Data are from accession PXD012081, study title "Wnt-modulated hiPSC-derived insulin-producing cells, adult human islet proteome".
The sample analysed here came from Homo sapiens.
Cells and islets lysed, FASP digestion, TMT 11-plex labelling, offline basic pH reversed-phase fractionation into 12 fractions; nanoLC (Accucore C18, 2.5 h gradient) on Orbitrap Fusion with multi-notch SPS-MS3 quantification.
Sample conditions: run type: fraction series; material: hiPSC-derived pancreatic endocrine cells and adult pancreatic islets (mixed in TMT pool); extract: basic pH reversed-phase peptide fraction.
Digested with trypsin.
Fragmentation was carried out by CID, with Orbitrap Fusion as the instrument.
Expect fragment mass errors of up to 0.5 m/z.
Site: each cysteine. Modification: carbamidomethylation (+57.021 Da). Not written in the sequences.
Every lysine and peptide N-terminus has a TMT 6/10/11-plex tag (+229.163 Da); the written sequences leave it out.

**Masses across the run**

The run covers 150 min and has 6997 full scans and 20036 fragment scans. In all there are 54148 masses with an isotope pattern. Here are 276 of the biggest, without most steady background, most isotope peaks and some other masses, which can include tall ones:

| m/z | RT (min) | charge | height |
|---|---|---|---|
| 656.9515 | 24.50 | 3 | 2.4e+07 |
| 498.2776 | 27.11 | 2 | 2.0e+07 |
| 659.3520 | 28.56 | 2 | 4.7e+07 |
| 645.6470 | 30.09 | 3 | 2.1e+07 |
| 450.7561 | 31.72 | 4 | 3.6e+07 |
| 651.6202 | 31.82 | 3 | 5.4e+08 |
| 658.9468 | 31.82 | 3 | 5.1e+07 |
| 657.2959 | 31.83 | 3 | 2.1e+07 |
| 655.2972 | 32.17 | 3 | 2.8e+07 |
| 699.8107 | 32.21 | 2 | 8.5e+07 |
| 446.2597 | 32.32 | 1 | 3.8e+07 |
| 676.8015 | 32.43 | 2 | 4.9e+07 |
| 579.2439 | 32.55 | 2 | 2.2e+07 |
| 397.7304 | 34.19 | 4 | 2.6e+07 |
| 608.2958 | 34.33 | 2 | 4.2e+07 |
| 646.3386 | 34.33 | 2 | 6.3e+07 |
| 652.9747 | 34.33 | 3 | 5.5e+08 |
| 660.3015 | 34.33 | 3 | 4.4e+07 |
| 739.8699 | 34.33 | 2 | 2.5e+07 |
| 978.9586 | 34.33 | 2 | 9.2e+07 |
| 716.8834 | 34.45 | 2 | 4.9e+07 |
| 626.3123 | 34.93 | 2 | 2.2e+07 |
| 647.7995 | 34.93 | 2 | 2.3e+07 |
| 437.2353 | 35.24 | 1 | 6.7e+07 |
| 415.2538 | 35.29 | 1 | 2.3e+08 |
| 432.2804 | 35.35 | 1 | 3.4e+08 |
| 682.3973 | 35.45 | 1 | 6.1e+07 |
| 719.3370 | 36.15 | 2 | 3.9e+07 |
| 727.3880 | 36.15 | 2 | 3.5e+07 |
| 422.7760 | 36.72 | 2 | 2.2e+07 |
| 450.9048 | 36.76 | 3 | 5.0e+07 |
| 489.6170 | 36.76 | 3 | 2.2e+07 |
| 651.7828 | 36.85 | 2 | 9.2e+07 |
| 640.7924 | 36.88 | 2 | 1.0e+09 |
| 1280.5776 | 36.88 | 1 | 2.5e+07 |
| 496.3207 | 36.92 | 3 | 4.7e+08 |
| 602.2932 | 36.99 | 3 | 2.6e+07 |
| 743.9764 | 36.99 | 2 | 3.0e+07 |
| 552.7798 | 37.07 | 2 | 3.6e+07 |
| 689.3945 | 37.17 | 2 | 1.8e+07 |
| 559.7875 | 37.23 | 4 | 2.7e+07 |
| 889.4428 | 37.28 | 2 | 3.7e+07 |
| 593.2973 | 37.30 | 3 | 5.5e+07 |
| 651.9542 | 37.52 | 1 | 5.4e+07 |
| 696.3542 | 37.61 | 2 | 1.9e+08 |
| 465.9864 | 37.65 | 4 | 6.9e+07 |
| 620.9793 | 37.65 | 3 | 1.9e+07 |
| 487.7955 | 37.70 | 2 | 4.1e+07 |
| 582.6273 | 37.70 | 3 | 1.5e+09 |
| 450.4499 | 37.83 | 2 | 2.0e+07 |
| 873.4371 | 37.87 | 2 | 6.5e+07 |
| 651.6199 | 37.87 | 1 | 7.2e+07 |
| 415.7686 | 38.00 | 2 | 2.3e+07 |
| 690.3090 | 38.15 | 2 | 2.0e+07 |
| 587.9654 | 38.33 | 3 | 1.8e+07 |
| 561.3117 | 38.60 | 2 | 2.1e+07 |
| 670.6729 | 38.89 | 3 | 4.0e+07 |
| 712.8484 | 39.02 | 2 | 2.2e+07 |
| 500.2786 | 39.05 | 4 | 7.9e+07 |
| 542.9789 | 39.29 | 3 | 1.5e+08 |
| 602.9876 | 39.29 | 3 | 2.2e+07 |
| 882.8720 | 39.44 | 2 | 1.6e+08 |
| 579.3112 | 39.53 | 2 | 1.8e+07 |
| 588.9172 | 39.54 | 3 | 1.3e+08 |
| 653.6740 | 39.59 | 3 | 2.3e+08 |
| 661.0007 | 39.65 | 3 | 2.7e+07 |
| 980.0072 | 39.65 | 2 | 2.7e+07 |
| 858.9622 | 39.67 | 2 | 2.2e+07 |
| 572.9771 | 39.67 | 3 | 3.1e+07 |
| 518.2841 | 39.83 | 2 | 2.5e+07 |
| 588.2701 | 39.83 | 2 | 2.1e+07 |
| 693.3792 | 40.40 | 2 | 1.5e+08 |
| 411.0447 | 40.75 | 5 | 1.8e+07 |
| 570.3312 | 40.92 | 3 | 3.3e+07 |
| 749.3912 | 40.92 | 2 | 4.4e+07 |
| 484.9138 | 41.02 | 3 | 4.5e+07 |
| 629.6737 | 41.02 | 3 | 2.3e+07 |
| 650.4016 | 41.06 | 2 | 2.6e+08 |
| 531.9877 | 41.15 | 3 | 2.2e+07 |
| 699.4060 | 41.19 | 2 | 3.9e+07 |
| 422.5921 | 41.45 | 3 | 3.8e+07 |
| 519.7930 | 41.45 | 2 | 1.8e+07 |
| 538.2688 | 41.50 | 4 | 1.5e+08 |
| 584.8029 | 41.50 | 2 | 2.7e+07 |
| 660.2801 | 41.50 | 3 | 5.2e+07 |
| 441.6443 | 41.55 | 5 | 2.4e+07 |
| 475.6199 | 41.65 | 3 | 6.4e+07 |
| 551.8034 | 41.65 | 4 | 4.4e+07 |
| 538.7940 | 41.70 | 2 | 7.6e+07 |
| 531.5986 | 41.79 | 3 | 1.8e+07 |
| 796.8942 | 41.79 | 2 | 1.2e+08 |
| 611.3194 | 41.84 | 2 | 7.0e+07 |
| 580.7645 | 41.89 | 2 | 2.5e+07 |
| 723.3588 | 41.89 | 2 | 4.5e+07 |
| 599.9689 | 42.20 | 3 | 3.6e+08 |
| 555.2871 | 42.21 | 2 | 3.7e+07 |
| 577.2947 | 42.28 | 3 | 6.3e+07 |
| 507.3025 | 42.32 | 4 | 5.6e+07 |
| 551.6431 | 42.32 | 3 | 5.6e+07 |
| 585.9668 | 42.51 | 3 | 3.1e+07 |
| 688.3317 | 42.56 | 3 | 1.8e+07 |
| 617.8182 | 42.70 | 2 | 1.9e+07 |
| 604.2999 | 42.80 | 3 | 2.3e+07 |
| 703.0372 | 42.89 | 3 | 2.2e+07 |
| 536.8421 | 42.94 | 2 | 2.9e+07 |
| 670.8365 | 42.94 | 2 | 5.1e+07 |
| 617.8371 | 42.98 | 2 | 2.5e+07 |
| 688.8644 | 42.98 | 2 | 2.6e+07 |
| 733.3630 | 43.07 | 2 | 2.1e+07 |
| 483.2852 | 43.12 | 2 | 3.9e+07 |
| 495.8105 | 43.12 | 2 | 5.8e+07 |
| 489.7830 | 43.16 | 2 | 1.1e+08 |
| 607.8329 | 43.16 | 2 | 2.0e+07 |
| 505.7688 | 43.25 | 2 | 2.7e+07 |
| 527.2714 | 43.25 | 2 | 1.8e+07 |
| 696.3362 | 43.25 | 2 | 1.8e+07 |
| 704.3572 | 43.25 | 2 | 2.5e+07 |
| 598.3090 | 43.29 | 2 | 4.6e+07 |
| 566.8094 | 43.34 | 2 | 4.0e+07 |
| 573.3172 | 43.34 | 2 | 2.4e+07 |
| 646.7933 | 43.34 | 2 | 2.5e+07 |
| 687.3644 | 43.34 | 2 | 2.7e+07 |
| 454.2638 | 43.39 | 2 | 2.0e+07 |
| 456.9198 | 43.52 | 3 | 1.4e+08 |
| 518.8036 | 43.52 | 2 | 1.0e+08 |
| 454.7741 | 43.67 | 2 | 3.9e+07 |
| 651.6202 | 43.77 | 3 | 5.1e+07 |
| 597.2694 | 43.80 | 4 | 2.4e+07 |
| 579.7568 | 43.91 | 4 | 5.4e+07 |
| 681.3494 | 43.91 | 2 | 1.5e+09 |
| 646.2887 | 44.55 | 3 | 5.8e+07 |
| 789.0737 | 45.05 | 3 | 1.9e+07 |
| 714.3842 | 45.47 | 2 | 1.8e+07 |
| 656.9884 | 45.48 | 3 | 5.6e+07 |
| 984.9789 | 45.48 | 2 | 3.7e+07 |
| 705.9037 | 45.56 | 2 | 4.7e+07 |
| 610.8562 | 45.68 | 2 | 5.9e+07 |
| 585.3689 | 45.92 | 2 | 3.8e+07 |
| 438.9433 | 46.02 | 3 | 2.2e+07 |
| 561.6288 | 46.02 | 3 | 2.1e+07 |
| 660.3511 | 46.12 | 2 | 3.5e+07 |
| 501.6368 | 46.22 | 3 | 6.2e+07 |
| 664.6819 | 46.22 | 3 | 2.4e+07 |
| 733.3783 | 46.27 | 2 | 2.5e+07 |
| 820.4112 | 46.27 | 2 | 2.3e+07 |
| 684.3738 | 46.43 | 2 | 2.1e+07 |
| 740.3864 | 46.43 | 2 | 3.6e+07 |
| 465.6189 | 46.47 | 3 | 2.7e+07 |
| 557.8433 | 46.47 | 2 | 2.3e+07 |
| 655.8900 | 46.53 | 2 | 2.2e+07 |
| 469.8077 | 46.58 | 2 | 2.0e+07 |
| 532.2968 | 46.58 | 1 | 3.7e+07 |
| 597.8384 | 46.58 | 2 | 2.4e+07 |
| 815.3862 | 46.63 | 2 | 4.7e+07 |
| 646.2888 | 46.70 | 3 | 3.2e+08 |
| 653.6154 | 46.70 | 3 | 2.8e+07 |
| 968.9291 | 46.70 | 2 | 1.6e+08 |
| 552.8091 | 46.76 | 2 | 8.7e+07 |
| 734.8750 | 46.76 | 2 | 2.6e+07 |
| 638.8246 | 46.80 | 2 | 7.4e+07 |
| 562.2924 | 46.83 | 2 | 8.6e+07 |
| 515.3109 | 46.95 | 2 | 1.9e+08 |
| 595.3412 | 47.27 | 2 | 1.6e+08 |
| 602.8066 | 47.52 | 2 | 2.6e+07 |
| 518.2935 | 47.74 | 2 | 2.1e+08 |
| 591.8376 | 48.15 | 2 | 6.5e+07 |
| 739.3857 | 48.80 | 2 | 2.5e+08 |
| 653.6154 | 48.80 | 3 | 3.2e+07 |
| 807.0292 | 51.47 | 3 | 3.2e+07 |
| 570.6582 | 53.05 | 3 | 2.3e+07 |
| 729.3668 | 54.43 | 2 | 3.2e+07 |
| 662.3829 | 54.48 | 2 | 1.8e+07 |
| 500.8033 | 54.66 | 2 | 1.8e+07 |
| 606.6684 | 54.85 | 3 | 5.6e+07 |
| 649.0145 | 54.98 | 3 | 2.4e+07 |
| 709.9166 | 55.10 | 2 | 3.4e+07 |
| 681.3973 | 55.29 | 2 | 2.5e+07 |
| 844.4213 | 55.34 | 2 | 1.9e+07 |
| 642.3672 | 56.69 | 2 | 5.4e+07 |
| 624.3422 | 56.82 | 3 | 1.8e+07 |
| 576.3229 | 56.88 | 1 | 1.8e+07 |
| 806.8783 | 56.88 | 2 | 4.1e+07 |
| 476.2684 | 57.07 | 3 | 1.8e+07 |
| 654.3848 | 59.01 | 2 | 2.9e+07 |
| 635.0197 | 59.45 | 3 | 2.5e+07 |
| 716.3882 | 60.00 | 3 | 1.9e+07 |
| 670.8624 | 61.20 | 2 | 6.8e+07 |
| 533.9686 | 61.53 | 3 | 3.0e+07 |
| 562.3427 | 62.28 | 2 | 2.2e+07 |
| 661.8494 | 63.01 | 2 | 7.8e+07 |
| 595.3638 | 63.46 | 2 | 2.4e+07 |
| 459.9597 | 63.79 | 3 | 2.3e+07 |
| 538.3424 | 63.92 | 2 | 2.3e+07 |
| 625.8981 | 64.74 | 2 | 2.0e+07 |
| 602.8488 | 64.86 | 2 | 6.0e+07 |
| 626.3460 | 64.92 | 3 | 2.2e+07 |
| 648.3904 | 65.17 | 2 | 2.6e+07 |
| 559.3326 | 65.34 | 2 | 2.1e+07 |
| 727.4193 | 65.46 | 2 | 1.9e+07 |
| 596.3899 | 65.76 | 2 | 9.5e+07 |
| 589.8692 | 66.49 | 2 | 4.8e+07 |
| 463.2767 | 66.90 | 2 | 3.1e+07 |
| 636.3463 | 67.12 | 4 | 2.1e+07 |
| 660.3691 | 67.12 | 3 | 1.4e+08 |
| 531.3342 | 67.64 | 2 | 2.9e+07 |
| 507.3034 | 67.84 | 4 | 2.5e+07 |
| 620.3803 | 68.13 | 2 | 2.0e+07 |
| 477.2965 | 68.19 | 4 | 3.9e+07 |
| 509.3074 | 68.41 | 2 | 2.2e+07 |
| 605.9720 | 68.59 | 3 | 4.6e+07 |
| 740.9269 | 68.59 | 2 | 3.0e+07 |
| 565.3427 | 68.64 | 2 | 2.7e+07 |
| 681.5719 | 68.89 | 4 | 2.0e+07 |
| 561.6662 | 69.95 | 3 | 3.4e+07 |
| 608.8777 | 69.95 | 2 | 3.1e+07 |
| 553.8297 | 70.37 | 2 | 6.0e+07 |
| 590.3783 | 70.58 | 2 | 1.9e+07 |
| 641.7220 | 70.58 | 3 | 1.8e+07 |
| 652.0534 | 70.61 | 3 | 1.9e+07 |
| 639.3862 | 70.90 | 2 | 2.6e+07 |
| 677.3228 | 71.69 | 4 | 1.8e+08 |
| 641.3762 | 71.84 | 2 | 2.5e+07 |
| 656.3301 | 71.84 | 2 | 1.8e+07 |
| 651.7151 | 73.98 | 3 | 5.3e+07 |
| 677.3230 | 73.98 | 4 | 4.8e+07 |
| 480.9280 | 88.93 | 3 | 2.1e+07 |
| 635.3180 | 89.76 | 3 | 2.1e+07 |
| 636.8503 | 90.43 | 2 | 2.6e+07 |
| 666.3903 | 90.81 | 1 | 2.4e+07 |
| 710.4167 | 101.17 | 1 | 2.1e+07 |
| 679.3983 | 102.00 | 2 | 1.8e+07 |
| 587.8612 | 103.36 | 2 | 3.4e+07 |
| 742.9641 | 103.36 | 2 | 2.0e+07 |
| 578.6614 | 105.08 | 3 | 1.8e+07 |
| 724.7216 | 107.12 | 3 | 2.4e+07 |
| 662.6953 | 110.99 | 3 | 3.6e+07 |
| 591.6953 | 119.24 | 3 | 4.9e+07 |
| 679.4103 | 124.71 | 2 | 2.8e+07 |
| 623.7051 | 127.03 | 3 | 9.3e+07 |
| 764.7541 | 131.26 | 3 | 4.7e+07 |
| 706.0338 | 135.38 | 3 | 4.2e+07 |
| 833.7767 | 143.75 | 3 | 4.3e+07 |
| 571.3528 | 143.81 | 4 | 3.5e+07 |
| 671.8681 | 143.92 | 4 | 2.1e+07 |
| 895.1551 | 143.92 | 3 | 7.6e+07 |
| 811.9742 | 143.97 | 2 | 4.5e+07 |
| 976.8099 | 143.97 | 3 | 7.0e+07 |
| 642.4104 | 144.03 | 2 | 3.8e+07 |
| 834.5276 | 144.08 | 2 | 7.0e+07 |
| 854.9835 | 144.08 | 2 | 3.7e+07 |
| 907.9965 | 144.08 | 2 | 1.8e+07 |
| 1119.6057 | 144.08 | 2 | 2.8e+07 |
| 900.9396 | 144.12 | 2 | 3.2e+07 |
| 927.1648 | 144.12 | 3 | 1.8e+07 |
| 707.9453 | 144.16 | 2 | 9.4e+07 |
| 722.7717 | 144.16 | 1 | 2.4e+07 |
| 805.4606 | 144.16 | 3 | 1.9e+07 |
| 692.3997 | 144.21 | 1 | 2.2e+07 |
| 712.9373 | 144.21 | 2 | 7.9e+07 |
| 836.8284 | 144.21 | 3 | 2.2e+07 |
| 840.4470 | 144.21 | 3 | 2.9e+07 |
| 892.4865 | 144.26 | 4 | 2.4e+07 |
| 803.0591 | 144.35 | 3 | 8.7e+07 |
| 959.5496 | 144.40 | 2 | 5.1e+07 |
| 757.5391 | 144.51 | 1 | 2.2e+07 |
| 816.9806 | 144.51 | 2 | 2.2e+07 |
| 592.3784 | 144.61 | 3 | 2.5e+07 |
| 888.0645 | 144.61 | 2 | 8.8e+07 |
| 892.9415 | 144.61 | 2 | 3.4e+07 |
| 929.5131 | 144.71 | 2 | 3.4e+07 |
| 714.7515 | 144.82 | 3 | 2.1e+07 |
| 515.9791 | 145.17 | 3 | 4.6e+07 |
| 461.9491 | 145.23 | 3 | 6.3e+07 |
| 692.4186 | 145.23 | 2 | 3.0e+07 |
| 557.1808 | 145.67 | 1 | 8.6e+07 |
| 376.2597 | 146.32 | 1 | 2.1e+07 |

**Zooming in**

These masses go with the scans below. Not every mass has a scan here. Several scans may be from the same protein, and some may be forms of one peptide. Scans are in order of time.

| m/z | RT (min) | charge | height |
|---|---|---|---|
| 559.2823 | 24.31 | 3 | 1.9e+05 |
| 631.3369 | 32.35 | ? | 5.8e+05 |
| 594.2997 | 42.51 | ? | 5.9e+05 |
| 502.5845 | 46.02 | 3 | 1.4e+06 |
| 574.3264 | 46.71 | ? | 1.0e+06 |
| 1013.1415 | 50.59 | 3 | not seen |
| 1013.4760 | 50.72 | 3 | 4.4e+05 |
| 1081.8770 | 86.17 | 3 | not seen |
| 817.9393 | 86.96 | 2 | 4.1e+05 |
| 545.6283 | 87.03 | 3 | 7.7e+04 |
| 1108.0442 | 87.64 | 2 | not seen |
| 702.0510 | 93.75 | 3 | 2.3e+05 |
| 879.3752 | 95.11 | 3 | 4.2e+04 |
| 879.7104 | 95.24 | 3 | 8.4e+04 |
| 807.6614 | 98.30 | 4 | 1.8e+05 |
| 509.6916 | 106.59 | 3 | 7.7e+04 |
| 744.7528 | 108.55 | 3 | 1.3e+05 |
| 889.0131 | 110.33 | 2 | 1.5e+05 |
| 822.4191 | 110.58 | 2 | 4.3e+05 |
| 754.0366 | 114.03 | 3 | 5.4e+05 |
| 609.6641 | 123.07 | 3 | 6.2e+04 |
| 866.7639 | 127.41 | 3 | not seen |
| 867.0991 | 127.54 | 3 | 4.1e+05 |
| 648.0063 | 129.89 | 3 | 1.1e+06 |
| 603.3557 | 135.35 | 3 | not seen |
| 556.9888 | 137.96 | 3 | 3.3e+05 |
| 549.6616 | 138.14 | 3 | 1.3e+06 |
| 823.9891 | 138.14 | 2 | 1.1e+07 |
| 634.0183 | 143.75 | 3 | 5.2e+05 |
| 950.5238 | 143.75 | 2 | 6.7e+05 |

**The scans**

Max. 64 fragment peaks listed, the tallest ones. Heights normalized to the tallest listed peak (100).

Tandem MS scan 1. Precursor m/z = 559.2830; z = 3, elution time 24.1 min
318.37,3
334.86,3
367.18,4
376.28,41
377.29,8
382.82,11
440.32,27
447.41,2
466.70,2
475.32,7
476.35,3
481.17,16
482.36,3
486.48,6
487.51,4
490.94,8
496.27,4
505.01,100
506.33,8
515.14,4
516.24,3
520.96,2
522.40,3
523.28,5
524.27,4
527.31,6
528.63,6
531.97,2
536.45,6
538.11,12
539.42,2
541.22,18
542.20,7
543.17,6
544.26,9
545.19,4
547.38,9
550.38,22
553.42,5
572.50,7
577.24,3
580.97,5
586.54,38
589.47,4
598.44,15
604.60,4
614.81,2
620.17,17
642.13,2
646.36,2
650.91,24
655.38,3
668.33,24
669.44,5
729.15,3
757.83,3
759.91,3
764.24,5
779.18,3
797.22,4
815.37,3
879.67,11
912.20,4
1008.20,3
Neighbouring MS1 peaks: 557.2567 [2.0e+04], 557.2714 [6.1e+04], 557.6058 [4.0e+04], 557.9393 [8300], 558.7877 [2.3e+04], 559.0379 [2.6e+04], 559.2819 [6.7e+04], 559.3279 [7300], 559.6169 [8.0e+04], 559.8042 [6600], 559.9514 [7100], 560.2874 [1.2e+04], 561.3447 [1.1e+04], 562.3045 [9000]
Assignments: b1 (367.18); y1 (376.28); y1 isotope (377.29); b5++ (382.82); b6++ (440.32); b2 (481.17); b2 isotope (482.36); b7++ or y2 (505.01); y7-NH3++ or y7-H2O++ (541.22); b8++ (586.54); y8++ (598.44); b9++ (650.91); y9++ (655.38); y3 (668.33); y3 isotope (669.44); b5 (764.24)
Assignment: HNPGEDEYEK
Assignment confidence: 99%
Other possibilities: none
From: Phosphatidylinositol 4-phosphate 3-kinase C2 domain-containing subunit beta (PIK3C2B, O00750)

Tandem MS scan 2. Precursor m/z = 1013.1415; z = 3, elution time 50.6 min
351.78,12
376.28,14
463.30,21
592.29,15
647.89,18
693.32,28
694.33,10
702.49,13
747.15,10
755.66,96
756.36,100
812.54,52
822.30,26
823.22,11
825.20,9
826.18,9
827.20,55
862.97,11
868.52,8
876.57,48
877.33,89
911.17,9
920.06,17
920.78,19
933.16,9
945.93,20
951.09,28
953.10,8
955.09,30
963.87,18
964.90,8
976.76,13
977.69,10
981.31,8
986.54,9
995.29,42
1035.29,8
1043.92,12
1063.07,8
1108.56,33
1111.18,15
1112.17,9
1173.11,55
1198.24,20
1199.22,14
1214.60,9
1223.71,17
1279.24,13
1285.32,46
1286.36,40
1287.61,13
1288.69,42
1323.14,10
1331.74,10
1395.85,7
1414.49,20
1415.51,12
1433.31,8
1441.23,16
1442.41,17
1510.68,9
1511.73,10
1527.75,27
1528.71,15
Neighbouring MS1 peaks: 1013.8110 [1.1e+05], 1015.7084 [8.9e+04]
Assignments: b2++ (351.78); y1 (376.28); y2 (463.30); y3 (592.29); b7++ (647.89); y4 (693.32); y4 isotope (694.33); b2 (702.49); b10++ (812.54); y5 (822.30); y5 isotope (823.22); b11++ (877.33); b12++ (920.78); b13-H2O++ (955.09); b13++ (963.87); b14++ (1043.92); b15++ (1108.56); y7 (1111.18); y7 isotope (1112.17); b16++ (1173.11); y8 (1198.24); y8 isotope (1199.22); b17-H2O++ (1214.60); b17++ (1223.71); y9 (1285.32); y9 isotope (1286.36); b19++ (1331.74); b8 (1395.85); y10 (1414.49); y10 isotope (1415.51); b9 (1510.68); b9 isotope (1511.73); y11 (1527.75); y11 isotope (1528.71)
Assignment: KDECSSETDLESSCEETESK
Assignment confidence: 99%
Other possibilities: none
From: Zinc finger protein Rlf (RLF, Q13129)

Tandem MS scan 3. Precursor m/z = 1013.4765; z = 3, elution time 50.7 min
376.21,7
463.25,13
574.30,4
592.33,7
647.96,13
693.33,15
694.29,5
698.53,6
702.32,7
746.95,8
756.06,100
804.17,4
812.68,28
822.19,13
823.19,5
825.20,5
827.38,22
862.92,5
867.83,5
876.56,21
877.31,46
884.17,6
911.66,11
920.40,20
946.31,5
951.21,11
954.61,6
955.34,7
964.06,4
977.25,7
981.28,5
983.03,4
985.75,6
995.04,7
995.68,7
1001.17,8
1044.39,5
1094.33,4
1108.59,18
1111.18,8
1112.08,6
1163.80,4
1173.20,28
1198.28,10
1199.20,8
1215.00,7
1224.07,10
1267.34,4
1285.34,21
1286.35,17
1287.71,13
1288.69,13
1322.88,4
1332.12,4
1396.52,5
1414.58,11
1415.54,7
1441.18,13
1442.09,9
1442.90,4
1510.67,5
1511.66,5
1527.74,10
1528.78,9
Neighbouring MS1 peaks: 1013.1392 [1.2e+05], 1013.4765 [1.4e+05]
Assignments: y1 (376.21); y2 (463.25); y3 (592.33); b7++ (647.96); y4 (693.33); y4 isotope (694.29); b2 (702.32); b9++ (756.06); b10++ or y12-H2O++ (812.68); y5 or y12++ (822.19); b11-H2O++ (867.83); b11++ (877.31); b12-H2O++ or b12-NH3++ (911.66); b12++ (920.40); y6 (951.21); b13++ (964.06); y7-NH3 (1094.33); b15++ (1108.59); y7 (1111.18); y7 isotope (1112.08); b16++ (1173.20); y8 (1198.28); y8 isotope (1199.20); y9-H2O (1267.34); y9 (1285.34); y9 isotope (1286.35); b18++ (1287.71); y10-H2O (1396.52); y10 (1414.58); y10 isotope (1415.54); b9 (1510.67); b9 isotope (1511.66); y11 (1527.74); y11 isotope (1528.78)
Assignment: KDECSSETDLESSCEETESK as its M+1 isotope
Assignment confidence: 99%
Other possibilities: none
From: Zinc finger protein Rlf (RLF, Q13129)

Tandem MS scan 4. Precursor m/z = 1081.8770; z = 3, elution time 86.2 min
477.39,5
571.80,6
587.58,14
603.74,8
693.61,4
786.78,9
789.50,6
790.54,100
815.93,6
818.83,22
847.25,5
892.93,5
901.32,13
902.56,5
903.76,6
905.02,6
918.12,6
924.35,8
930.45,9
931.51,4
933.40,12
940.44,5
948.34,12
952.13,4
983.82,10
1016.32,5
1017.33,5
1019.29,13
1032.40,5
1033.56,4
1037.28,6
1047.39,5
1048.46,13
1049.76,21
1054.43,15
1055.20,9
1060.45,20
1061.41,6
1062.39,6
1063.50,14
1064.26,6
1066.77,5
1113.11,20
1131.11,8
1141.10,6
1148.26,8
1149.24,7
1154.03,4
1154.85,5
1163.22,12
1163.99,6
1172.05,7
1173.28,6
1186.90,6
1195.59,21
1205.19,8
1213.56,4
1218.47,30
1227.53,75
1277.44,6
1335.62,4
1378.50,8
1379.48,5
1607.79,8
Assignments: y2 (477.39); b1 (587.58); y5 (790.54); b10++ (818.83); b12-H2O++ (924.35); b12++ (933.40); b13++ (983.82); y16++ or y7 (1019.29); b14++ (1048.46); b15++ (1113.11); b17-H2O++ (1218.47); b17++ (1227.53); y9 (1277.44); b7 (1335.62); y10 (1378.50); y10 isotope (1379.48); y12 (1607.79)
Assignment: KPFM[Oxidation]LDEEGDTQTEETQPSETK
Assignment confidence: 99%
Other possibilities: none
From: Eukaryotic translation initiation factor 2 subunit 2 (EIF2S2, P20042)

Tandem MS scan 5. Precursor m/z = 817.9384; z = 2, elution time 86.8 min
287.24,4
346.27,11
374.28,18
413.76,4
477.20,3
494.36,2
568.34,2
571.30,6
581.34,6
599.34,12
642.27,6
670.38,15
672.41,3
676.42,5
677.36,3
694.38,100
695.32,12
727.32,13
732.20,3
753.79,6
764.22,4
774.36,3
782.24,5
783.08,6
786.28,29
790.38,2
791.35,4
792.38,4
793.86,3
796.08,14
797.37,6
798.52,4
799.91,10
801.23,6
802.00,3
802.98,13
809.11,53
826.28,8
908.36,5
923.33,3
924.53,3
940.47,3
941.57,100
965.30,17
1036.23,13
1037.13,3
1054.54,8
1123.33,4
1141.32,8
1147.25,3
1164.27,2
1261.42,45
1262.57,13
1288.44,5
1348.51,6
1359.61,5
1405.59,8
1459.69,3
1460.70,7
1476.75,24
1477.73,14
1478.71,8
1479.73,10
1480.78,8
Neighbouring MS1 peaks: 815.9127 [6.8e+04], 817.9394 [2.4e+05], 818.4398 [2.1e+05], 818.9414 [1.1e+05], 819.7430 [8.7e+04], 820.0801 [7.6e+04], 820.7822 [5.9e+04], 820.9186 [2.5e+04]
Assignments: b1 (287.24); a2 (346.27); b2 (374.28); y4-NH3 (477.20); y4 (494.36); a4 (571.30); b4 (599.34); a5 (642.27); b5 (670.38); y6-H2O (676.42); y6 (694.38); y6 isotope (695.32); b6 (727.32); y7-H2O (791.35); precursor-H2O++ (809.11); b7 (826.28); y8 (908.36); b8-H2O (923.33); b8-NH3 (924.53); b8 (941.57); y9 (965.30); y10 (1036.23); y10 isotope (1037.13); b9 (1054.54); y12 (1261.42); y12 isotope (1262.57); b11 (1288.44); y13 (1348.51); b12 (1359.61); b13 (1460.70)
Assignment: GSPQAGVDLSFATR
Assignment confidence: 99%
Other possibilities: none
From: Beta-1-syntrophin (SNTB1, Q13884)

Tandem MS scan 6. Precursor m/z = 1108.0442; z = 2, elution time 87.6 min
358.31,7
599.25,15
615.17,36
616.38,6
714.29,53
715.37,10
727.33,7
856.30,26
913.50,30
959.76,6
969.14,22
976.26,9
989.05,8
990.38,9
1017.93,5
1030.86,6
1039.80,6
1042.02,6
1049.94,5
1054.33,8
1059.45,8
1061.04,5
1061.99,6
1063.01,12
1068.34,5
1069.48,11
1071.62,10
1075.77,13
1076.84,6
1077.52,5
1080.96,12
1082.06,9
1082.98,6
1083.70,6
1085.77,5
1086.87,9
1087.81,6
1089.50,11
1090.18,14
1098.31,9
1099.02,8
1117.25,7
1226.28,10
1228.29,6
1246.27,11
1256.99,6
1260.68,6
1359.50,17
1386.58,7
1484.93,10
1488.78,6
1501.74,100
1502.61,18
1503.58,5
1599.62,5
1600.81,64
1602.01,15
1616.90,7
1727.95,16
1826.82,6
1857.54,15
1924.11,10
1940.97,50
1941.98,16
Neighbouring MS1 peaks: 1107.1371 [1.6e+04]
Assignments: b1 (358.31); b3 (599.25); y5 (615.17); y6 (714.29); y6 isotope (715.37); b4 (727.33); b5 (856.30); b7 (1098.31); precursor-H2O++ (1099.02); y9 (1117.25); y10-H2O (1228.29); y10 (1246.27); y11 (1359.50); b9 (1386.58); y12 (1488.78); b10 (1501.74); b10 isotope (1502.61); y13-NH3 (1599.62); b11 (1600.81); b11 isotope (1602.01); b13 (1826.82); y15 (1857.54)
Assignment: QIQQELEQCDVPEDVR
Assignment confidence: 99%
Other possibilities: none
From: RNA-binding protein NOB1 (NOB1, Q9ULX3)

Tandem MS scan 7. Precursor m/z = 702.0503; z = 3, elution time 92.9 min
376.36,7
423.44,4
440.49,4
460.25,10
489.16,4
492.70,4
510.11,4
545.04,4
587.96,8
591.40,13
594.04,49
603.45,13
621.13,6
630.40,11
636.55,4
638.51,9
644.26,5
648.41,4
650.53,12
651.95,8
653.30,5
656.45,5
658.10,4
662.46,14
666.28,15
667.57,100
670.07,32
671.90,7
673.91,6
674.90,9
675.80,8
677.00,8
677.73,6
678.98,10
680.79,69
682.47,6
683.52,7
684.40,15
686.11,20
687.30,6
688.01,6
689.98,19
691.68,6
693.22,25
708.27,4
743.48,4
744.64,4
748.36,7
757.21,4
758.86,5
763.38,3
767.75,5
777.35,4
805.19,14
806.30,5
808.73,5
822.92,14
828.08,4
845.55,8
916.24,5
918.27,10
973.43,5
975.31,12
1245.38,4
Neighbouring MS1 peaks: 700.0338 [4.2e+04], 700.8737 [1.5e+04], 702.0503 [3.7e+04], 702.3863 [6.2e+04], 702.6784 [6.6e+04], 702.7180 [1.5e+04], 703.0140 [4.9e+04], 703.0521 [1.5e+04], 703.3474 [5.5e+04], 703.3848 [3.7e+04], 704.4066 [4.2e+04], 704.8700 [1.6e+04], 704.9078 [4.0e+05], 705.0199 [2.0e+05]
Assignments: y4 (460.25); y5 (587.96); b9++ (594.04); b10++ (650.53); b16+++ (662.46); b4-NH3 (666.28); b11-H2O++ (670.07); b11++ (678.98); b4 (683.52); y6 (748.36); b12++ (758.86); y7 (805.19); y7 isotope (806.30); b13++ (822.92); y8 (918.27)
Assignment: RLLALTSSDLGCQPSRT
Assignment confidence: 90%
Other possibilities: none
From: Transmembrane protein 192 (TMEM192, Q8IY95)

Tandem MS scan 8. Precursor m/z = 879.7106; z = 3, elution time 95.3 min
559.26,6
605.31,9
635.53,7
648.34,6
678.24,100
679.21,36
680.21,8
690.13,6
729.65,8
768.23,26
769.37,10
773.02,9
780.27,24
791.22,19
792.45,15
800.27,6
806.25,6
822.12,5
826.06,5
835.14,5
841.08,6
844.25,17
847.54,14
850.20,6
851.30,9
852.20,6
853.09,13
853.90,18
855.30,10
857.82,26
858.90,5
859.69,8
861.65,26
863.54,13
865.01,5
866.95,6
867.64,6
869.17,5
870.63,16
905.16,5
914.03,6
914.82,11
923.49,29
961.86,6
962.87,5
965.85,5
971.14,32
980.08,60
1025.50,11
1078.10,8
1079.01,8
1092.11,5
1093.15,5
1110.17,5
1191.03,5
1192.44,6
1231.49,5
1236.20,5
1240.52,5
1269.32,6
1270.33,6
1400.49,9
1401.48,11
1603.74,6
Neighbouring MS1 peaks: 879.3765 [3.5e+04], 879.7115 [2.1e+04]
Assignments: b4 (605.31); y5 (678.24); y5 isotope (679.21); b5 (768.23); b5 isotope (769.37); b13++ (773.02); y6 (791.22); y14++ (806.25); b16-H2O++ or b16-NH3++ (914.82); b16++ (923.49); b17-H2O++ (971.14); b17++ (980.08); b8 (1025.50); b21++ (1231.49); b11 (1400.49)
Assignment: SNSSYLGSDEMGSGDELPCDMR as its M+1 isotope
Assignment confidence: 90%
Other possibilities: none
From: Phosphatidylinositol 3,4,5-trisphosphate-dependent Rac exchanger 1 protein (PREX1, Q8TCU6)

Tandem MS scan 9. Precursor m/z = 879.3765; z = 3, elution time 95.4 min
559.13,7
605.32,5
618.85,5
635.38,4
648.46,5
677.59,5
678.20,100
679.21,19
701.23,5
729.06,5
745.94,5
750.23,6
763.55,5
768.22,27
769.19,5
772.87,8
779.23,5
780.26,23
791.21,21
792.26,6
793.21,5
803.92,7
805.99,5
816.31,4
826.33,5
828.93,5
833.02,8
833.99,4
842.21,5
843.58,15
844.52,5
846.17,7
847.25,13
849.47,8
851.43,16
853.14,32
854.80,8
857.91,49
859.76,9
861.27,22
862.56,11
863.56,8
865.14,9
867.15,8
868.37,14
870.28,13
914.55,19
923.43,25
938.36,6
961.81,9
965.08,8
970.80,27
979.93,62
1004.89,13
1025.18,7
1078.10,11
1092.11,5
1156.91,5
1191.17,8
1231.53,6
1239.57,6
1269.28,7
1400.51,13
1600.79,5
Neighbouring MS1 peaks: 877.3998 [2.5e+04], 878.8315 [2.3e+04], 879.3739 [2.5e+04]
Assignments: b4 (605.32); y11++ (618.85); y5 (678.20); y5 isotope (679.21); b5-H2O (750.23); b5 (768.22); b5 isotope (769.19); b13++ (772.87); y6 (791.21); b16-H2O++ (914.55); b16++ (923.43); b7 (938.36); b17-H2O++ (970.80); b17++ (979.93); b20-H2O++ (1156.91); b21++ (1231.53); b10 (1269.28); b11 (1400.51)
Assignment: SNSSYLGSDEMGSGDELPCDMR
Assignment confidence: 90%
Other possibilities: none
From: Phosphatidylinositol 3,4,5-trisphosphate-dependent Rac exchanger 1 protein (PREX1, Q8TCU6)

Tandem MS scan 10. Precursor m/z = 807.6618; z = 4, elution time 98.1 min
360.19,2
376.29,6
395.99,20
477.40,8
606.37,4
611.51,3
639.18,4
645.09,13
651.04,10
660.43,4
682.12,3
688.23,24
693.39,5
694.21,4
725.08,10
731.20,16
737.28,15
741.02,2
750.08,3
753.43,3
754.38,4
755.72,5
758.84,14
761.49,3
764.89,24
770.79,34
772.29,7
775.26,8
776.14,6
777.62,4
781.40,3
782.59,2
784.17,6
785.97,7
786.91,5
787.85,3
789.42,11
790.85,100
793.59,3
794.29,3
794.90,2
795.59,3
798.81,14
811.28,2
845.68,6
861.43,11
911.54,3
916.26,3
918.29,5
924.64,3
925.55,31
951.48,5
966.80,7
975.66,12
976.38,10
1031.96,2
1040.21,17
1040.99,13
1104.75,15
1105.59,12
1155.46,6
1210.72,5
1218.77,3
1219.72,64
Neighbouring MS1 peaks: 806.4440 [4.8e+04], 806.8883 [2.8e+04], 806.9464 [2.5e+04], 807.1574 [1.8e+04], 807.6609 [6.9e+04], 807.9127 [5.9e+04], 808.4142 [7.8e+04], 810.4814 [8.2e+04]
Compared with scan 4, the neutral mass is about 15.99 Da lighter. The peaks in common include scan 4's y2. Shifted by that mass, divided by the ion's charge: that scan's b12++ to 925.55, b17++ to 1219.72.
Assignments: y1 (376.29); y5++ (395.99); y2 (477.40); y3 (606.37); y4 (693.39); b8++ (725.08); b11++ (861.43); b12++ (925.55); b13++ (976.38); b17++ (1219.72)
Assignment: KPFMLDEEGDTQTEETQPSETK
Assignment confidence: 99%
Other possibilities: none
From: Eukaryotic translation initiation factor 2 subunit 2 (EIF2S2, P20042)

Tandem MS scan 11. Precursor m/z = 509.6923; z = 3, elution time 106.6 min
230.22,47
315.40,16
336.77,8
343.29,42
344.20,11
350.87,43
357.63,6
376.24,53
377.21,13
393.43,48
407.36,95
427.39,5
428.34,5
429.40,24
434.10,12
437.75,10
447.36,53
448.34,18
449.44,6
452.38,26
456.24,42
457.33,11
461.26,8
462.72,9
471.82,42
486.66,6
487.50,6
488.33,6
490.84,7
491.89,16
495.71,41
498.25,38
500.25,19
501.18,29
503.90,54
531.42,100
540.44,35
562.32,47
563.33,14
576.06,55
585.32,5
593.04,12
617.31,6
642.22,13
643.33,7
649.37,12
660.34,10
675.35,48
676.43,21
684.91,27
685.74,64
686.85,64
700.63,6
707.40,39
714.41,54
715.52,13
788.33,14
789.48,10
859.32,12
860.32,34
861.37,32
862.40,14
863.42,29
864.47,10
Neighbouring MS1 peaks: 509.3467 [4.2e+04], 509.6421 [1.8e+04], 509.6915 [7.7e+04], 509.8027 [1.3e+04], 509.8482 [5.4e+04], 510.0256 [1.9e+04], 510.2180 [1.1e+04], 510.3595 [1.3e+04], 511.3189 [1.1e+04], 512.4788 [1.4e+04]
Assignments: b1 (343.29); b2++ (350.87); y5++ (357.63); y1 (376.24); y1 isotope (377.21); b3++ (407.36); y2 (447.36); y2 isotope (448.34); b4++ (456.24); precursor-H2O+++ (503.90); y7++ (593.04); y4 (617.31); b2 (700.63); y5 (714.41); y5 isotope (715.52)
Assignment: LKIPIGAK
Assignment confidence: 98%
Other possibilities: none
From: F-box only protein 38 (FBXO38, Q6PIJ6)

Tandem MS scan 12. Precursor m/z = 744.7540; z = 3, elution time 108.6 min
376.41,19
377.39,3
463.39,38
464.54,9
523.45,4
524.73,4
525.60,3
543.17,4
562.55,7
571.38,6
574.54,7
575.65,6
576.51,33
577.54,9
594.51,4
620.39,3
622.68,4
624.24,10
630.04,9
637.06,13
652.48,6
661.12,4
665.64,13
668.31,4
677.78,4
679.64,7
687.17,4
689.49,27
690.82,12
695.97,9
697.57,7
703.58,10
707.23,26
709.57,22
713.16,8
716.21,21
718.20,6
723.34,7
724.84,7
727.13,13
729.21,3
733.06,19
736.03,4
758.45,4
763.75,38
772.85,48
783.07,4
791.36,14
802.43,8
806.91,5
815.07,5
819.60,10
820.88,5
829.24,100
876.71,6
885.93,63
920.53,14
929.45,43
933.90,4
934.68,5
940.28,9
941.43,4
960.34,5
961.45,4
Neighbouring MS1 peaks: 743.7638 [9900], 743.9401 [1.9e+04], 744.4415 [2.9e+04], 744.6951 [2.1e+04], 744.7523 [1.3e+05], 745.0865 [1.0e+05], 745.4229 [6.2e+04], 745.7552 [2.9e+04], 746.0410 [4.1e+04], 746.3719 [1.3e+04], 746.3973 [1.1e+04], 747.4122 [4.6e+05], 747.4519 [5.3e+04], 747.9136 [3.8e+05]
Assignments: y1 (376.41); y1 isotope (377.39); y2 (463.39); y2 isotope (464.54); b11++ (571.38); y3 (576.51); y3 isotope (577.54); b12++ (637.06); b13++ (665.64); y4 (689.49); b14++ (716.21); b15-H2O++ (763.75); b15++ (772.85); y15++ (783.07); b16++ (829.24); b17++ (885.93); b18++ (929.45)
Assignment: THSLGGGTGSGMGTLLISK
Assignment confidence: 75%
Other possibilities: THSLGGGTGSGMGTLLLSK (confidence 20%)
These differ only by I and L, which have the same mass.
From: Tubulin beta-2B chain (TUBB2B, Q9BVA1) (or a close relative)

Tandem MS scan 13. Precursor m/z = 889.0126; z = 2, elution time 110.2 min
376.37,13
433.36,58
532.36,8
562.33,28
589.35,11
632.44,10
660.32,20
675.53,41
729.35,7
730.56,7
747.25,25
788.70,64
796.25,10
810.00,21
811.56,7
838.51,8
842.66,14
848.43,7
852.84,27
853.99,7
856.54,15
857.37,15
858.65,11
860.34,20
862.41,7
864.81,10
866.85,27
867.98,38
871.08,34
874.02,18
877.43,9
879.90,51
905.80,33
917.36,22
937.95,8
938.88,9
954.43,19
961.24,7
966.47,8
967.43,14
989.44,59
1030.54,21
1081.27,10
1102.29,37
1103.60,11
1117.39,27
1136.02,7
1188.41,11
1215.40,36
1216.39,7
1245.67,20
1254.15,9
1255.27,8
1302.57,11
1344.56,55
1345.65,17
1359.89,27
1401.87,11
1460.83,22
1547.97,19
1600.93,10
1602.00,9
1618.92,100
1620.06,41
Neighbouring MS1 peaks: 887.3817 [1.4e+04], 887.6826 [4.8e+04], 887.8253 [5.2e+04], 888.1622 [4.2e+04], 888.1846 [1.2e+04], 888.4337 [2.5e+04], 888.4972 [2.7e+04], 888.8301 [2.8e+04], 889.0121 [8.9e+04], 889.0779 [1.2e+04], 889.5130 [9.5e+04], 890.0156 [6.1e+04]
Assignments: y1 (376.37); y2 (433.36); b4 (532.36); y3 (562.33); b5 (589.35); b6 (660.32); y4 (675.53); b7-H2O (729.35); b7 (747.25); y5 (788.70); b8 (860.34); precursor-H2O++ (879.90); y6 (917.36); a9 (961.24); b9 (989.44); y7 (1030.54); b10 (1102.29); y8 (1117.39); y9 (1188.41); b11 (1215.40); b11 isotope (1216.39); y10 (1245.67); y11 (1302.57); b12 (1344.56); b12 isotope (1345.65); y12 (1359.89); b13 (1401.87); y13 (1460.83)
Assignment: STGGGASLELLEGK
Assignment confidence: 99%
Other possibilities: none
From: Phosphoglycerate kinase 1 (PGK1, P00558) (or a close relative)

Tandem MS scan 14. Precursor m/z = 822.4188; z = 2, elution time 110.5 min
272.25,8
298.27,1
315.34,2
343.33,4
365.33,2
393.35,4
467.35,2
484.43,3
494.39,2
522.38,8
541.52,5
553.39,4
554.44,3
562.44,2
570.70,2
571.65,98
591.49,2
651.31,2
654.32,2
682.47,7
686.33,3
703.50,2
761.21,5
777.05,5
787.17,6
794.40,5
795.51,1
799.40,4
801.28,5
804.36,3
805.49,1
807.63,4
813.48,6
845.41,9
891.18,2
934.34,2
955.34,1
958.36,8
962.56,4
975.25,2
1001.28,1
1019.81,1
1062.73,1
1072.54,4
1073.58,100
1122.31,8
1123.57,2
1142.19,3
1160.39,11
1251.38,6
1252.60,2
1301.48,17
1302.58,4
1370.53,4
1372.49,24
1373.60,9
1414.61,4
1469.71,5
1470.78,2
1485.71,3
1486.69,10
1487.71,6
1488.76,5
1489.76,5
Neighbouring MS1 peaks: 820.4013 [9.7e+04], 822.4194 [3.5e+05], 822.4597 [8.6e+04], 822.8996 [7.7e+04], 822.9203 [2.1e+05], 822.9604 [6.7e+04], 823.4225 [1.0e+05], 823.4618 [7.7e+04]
Assignments: b1 (393.35); y4 (484.43); a2 (494.39); b2 (522.38); y5-H2O (553.39); y5 (571.65); a3 (654.32); b3 (682.47); y6 (686.33); y7 (799.40); precursor-H2O++ (813.48); b4 (845.41); b5 (958.36); y8 (962.56); b6 (1073.58); y9 (1122.31); b7 (1160.39); b9 (1370.53); b10 (1469.71); b10 isotope (1470.78)
Assignment: YECYLDSPLVR
Assignment confidence: 99%
Other possibilities: none
From: Phosphatidylinositol 4-phosphate 3-kinase C2 domain-containing subunit beta (PIK3C2B, O00750)

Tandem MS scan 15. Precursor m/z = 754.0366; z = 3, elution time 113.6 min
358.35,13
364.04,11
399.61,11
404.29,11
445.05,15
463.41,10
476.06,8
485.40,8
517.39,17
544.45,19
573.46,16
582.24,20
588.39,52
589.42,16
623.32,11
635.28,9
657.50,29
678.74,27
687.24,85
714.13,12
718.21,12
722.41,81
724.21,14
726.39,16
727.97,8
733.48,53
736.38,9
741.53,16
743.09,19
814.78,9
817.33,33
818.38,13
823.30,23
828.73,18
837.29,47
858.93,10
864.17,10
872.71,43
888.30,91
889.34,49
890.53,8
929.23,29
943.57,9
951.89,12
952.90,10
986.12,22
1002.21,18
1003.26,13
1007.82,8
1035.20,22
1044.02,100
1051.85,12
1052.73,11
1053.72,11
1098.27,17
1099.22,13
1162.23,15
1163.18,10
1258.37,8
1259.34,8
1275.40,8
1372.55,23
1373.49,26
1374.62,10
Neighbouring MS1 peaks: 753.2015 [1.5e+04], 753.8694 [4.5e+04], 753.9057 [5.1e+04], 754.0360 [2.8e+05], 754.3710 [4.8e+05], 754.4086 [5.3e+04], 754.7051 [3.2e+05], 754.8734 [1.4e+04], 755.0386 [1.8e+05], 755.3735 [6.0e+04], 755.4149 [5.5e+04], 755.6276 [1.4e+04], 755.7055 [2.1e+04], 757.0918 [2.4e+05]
Assignments: y3 (404.29); y5 (588.39); y5 isotope (589.42); b3 (657.50); y11++ or b9++ (687.24); y12++ (722.41); b4 (817.33); b4 isotope (818.38); b11++ (837.29); y14++ (858.93); b12++ (872.71); y7 or b5 (888.30); b13++ (929.23); y15++ (951.89); b14++ (986.12); y8 (1002.21); y8 isotope (1003.26); y9 (1162.23); y9 isotope (1163.18); y10 (1275.40); y11 or b9 (1372.55)
Assignment: QWLCAPLCNHYAINDR
Assignment confidence: 99%
Other possibilities: none
From: DNA mismatch repair protein Msh6 (MSH6, P52701)

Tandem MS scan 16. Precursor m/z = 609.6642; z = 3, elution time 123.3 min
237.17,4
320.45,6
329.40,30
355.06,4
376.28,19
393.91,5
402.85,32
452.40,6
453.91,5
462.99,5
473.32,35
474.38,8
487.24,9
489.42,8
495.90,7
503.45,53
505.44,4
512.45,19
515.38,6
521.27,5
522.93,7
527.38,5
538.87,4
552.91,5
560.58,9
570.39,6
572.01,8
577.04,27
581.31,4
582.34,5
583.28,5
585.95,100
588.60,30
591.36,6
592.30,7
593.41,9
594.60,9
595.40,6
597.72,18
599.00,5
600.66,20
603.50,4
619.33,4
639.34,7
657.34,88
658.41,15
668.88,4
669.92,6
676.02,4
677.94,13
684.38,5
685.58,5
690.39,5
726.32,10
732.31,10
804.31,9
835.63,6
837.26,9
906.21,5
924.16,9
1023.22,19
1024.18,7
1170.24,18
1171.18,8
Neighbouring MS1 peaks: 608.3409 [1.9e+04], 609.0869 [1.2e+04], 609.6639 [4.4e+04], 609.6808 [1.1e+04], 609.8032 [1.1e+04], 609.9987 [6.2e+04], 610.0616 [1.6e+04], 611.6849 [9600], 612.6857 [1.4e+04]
Assignments: y2++ (237.17); y4++ (329.40); y1 (376.28); y5++ (402.85); y6++ (452.40); y2 (473.32); y2 isotope (474.38); y7-NH3++ or y7-H2O++ (487.24); y7++ (495.90); b7-H2O++ (503.45); b7++ (512.45); b8++ (585.95); y4-H2O (639.34); y4 (657.34); y4 isotope (658.41); b10++ (677.94); b4 (690.39); b11++ (726.32); y5 (804.31); b5 (837.26); b6 (924.16); b7 (1023.22); b7 isotope (1024.18); b8 (1170.24); b8 isotope (1171.18)
Assignment: IMN[Deamidated]TFSVM[Oxidation]PSPK
Assignment confidence: 90%
Other possibilities: none
From: Tubulin beta-2B chain (TUBB2B, Q9BVA1) (or a close relative)

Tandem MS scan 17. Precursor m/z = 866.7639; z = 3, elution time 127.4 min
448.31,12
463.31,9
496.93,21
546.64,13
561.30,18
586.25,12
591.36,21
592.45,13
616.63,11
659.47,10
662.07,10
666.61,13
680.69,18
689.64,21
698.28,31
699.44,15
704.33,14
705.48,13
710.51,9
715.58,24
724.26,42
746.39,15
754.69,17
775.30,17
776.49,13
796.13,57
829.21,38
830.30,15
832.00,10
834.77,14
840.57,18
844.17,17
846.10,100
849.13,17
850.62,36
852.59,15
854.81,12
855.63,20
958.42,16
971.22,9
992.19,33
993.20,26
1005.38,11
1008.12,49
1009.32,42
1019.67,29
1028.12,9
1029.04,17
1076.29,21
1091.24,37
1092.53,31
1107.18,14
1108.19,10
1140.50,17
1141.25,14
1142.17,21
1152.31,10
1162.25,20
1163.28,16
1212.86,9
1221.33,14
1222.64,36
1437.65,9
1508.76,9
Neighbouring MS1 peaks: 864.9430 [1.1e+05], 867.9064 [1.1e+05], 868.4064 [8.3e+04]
Assignments: y5 (561.30); b3 (586.25); y11++ (662.07); b10++ (689.64); y6 (698.28); y6 isotope (699.44); b11++ (746.39); b12++ (796.13); b5 (829.21); b5 isotope (830.30); y7-NH3 (844.17); b6 (992.19); b6 isotope (993.20); y8 (1008.12); b15++ (1019.67); b16++ (1076.29); b7 (1091.24); y9 (1107.18); y9 isotope (1108.19); b17++ (1140.50); b8 (1162.25); b8 isotope (1163.28); b19++ (1212.86); y10 (1221.33)
Assignment: QLDENYVANTNVFYHIEGSR
Assignment confidence: 99%
Other possibilities: none
From: Phosphatidylinositol 3,4,5-trisphosphate-dependent Rac exchanger 1 protein (PREX1, Q8TCU6)

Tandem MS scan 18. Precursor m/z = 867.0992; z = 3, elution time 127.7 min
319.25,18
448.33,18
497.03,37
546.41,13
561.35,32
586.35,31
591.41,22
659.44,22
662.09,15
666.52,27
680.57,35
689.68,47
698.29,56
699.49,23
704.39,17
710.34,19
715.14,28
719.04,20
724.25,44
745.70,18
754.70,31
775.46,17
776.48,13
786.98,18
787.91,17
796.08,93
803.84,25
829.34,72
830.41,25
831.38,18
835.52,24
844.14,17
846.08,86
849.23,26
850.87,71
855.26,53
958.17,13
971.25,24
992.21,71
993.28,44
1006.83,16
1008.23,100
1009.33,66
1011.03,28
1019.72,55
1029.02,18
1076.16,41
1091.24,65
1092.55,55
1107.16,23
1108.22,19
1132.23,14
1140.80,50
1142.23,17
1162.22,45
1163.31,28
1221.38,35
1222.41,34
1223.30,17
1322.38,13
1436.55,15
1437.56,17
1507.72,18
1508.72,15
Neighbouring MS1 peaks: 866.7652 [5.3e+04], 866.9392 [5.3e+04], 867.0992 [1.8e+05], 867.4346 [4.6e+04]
Assignments: y5 (561.35); b3 (586.35); y11++ (662.09); b10++ (689.68); y6 (698.29); b4 (715.14); y12++ (719.04); y13++ (754.70); b12-H2O++ (786.98); b12++ (796.08); y14++ (803.84); b5 (829.34); b5 isotope (830.41); y7-NH3 (844.14); b6 (992.21); b6 isotope (993.28); y17++ (1006.83); y8 (1008.23); y8 isotope (1009.33); b15++ (1019.72); b16++ (1076.16); b7 (1091.24); y9 (1107.16); y9 isotope (1108.22); b17++ (1140.80); b8 (1162.22); b8 isotope (1163.31); y10 (1221.38); y11 (1322.38); y12 (1436.55); y13 (1507.72); y13 isotope (1508.72)
Assignment: QLDENYVANTNVFYHIEGSR as its M+1 isotope
Assignment confidence: 99%
Other possibilities: none
From: Phosphatidylinositol 3,4,5-trisphosphate-dependent Rac exchanger 1 protein (PREX1, Q8TCU6)

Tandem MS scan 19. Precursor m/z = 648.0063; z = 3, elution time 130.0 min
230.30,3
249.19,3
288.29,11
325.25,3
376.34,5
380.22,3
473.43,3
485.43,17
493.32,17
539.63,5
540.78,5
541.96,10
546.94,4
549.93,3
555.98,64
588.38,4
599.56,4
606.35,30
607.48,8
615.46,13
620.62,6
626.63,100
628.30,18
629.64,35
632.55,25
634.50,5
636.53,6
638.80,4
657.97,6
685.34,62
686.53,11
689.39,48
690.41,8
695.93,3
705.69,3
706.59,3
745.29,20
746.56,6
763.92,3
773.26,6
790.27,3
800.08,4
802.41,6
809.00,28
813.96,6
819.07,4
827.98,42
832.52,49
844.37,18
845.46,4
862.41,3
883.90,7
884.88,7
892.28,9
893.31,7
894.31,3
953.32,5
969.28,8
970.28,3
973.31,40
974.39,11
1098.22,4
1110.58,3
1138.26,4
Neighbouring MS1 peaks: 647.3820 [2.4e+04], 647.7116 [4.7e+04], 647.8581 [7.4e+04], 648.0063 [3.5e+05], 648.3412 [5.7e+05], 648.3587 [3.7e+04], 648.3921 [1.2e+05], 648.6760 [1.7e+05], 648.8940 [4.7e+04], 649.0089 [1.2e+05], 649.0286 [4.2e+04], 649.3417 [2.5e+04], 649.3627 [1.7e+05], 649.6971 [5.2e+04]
Assignments: y2 (288.29); y8++ (485.43); y9++ (549.93); b7++ (555.98); y10++ (599.56); y5 (628.30); b8++ (629.64); b9++ (657.97); y6 (685.34); y6 isotope (686.53); b4 (745.29); b12++ (827.98); y7 (832.52); b5 (844.37); b5 isotope (845.46); b6 (973.31); b6 isotope (974.39); b7 (1110.58)
Assignment: CLELVEHFGPNELR
Assignment confidence: 99%
Other possibilities: none
From: FAST kinase domain-containing protein 4 (TBRG4, Q969Z0)

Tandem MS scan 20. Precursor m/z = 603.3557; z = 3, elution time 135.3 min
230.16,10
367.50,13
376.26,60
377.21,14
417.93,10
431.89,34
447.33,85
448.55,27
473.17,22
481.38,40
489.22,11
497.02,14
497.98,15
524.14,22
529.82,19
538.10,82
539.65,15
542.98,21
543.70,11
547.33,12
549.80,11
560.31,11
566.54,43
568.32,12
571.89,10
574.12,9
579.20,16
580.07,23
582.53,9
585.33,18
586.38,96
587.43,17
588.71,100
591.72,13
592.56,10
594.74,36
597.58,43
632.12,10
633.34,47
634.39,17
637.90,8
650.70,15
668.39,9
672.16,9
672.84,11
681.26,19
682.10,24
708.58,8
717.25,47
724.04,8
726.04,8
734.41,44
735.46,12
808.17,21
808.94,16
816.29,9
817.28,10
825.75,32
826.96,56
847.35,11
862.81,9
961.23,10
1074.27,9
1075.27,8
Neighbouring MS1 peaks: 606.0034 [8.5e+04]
Assignments: y1 (376.26); y1 isotope (377.21); b5++ (431.89); y2 (447.33); b6++ (481.38); b7++ or y7++ (538.10); b3-H2O (586.38); b3-H2O isotope (587.43); b8++ (588.71); precursor-H2O+++ (597.58); y3 (633.34); y3 isotope (634.39); b9++ (681.26); b10++ (717.25); y4 (734.41); y4 isotope (735.46); y5 (847.35)
Assignment: ARFEEVLTWAK
Assignment confidence: 99%
Other possibilities: none
From: Microtubule-actin cross-linking factor 1, isoforms 1/2/3/4/5 (MACF1, Q9UPN3)

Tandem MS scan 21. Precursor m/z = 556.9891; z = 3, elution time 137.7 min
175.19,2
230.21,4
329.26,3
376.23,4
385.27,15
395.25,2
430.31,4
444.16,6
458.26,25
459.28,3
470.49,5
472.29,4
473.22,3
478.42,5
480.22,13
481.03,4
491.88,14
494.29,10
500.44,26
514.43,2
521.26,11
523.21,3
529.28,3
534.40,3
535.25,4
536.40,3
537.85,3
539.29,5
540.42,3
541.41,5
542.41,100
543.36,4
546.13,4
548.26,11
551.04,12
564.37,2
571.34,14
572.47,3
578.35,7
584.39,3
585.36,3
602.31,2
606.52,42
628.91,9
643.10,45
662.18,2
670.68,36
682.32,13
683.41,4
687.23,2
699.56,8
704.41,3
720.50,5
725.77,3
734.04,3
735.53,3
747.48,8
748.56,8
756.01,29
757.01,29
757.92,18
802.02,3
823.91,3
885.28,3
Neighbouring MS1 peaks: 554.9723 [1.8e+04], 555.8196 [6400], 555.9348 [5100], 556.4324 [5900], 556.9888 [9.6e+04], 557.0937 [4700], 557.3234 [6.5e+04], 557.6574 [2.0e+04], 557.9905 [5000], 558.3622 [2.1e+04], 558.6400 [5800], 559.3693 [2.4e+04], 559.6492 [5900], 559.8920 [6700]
Assignments: y1 (175.19); b1 (329.26); y3 (385.27); a2 (430.31); b2 (458.26); b2 isotope (459.28); y9++ (500.44); precursor-H2O+++ (551.04); b3 (571.34); b3 isotope (572.47); y11++ (606.52); b10++ (643.10); y12++ or b4 (670.68); b11++ (699.56); y6 (704.41)
Assignment: VELVPPTPAEIPR + a sodium ion in place of a proton (+21.982 Da) (site open)
Assignment confidence: 90%
Other possibilities: none
From: ATP synthase F(0) complex subunit g, mitochondrial (ATP5MG, O75964) (or a close relative)

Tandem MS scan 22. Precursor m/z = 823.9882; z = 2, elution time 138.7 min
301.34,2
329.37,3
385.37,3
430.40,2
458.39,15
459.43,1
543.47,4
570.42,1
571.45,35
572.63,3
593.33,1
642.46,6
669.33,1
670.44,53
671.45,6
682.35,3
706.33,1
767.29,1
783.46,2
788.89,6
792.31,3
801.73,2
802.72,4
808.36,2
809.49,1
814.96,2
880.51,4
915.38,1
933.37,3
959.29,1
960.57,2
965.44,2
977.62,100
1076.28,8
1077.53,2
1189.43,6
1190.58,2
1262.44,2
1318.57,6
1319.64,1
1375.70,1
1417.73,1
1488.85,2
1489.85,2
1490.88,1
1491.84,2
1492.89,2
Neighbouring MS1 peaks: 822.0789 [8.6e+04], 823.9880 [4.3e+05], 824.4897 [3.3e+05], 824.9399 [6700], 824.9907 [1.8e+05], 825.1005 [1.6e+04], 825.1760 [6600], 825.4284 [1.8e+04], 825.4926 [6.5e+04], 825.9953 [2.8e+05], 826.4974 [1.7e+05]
Against scan 21, the neutral mass is about 21.98 Da lighter. The peaks in common include scan 21's b1, b2, b3 and y3. Moved by the same mass: scan 21's y6 to 682.35.
Assignments: b1 (329.37); y3 (385.37); b2 (458.39); b2 isotope (459.43); a3 (543.47); b3 (571.45); b3 isotope (572.63); a4 (642.46); b4 (670.44); b4 isotope (671.45); y6 (682.35); y8 (880.51); y9 (977.62); y10 (1076.28); y12 (1318.57); y12 isotope (1319.64)
Assignment: VELVPPTPAEIPR
Assignment confidence: 99%
Other possibilities: none
From: ATP synthase F(0) complex subunit g, mitochondrial (ATP5MG, O75964) (or a close relative)

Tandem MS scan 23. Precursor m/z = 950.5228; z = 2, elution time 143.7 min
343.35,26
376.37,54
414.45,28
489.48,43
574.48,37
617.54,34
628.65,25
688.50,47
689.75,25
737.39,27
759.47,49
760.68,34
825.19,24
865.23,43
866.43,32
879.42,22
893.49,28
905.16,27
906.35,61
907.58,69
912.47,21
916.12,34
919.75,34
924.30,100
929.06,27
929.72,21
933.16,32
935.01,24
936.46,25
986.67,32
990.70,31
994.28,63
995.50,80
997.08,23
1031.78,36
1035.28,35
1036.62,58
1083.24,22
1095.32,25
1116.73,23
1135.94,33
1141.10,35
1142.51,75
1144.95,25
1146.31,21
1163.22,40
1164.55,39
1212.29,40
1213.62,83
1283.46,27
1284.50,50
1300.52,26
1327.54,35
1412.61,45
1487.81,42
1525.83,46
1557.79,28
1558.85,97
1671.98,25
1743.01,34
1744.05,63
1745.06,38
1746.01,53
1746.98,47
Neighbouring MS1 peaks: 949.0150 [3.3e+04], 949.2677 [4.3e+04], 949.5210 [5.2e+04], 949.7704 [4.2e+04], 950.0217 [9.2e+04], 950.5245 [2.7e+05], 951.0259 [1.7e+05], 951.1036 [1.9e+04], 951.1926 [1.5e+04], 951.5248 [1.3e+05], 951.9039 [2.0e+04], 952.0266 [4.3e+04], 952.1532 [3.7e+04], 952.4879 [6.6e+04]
Assignments: b1 (343.35); y4 (688.50); b4 (737.39); y5 (759.47); b5 (865.23); y6 (906.35); b6 (994.28); y7 (1035.28); y8-NH3 (1146.31); y8 (1163.22); b8 (1212.29); b9 (1283.46); y11 (1557.79)
Assignment: IACYQEFAAQLK
Assignment confidence: 99%
Other possibilities: none
From: Phosphatidylinositol 3,4,5-trisphosphate-dependent Rac exchanger 1 protein (PREX1, Q8TCU6)

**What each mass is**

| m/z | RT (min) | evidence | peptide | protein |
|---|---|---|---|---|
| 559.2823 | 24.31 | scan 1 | HNPGEDEYEK | PIK3C2B |
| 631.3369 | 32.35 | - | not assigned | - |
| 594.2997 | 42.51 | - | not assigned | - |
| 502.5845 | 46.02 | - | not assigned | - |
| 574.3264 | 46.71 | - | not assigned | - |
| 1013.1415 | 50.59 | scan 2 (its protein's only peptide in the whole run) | KDECSSETDLESSCEETESK | RLF (rests on one peptide) |
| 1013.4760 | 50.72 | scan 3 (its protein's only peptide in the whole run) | KDECSSETDLESSCEETESK as its M+1 isotope | RLF (rests on one peptide) |
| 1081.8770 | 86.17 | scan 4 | KPFM[Oxidation]LDEEGDTQTEETQPSETK | EIF2S2 |
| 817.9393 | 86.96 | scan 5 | GSPQAGVDLSFATR | SNTB1 |
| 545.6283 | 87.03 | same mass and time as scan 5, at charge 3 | GSPQAGVDLSFATR | SNTB1 |
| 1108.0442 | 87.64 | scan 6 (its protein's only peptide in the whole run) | QIQQELEQCDVPEDVR | NOB1 (rests on one peptide) |
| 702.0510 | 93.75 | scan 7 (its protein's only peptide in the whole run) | RLLALTSSDLGCQPSRT | TMEM192 (rests on one peptide) |
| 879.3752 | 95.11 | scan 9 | SNSSYLGSDEMGSGDELPCDMR | PREX1 |
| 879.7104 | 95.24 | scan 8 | SNSSYLGSDEMGSGDELPCDMR as its M+1 isotope | PREX1 |
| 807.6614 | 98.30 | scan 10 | KPFMLDEEGDTQTEETQPSETK | EIF2S2 |
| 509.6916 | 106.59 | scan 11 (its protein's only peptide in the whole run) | LKIPIGAK | FBXO38 (rests on one peptide) |
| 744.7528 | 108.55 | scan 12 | THSLGGGTGSGMGTLLISK (I or L uncertain) | TUBB2B (or a close relative) |
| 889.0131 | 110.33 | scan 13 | STGGGASLELLEGK | PGK1 (or a close relative) |
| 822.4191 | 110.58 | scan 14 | YECYLDSPLVR | PIK3C2B |
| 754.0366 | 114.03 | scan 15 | QWLCAPLCNHYAINDR | MSH6 |
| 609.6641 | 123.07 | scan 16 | IMN[Deamidated]TFSVM[Oxidation]PSPK | TUBB2B (or a close relative) |
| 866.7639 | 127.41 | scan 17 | QLDENYVANTNVFYHIEGSR | PREX1 |
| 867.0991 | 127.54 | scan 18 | QLDENYVANTNVFYHIEGSR as its M+1 isotope | PREX1 |
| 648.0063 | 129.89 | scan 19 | CLELVEHFGPNELR | TBRG4 |
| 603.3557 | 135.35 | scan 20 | ARFEEVLTWAK | MACF1 |
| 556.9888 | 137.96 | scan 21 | VELVPPTPAEIPR + a sodium ion in place of a proton (+21.982 Da) (site open) | ATP5MG (or a close relative) |
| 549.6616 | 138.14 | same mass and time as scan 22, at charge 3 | VELVPPTPAEIPR | ATP5MG (or a close relative) |
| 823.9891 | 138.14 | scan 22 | VELVPPTPAEIPR | ATP5MG (or a close relative) |
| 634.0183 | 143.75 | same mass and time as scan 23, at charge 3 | IACYQEFAAQLK | PREX1 |
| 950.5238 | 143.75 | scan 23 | IACYQEFAAQLK | PREX1 |

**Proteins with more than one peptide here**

- Scans 1 and 14: 2 peptides of Phosphatidylinositol 4-phosphate 3-kinase C2 domain-containing subunit beta (PIK3C2B, O00750). These scans cover residues 928-938 and 1163-1172 of its 1634 residues.
- Scans 8, 9, 17, 18 and 23: 3 peptides of Phosphatidylinositol 3,4,5-trisphosphate-dependent Rac exchanger 1 protein (PREX1, Q8TCU6). These scans cover residues 934-945, 1188-1209 and 1415-1434 of its 1659 residues.
- Scans 12 and 16: 2 peptides of Tubulin beta-2B chain (TUBB2B, Q9BVA1). These scans cover residues 136-154 and 163-174 of its 445 residues. Each could also come from a close relative.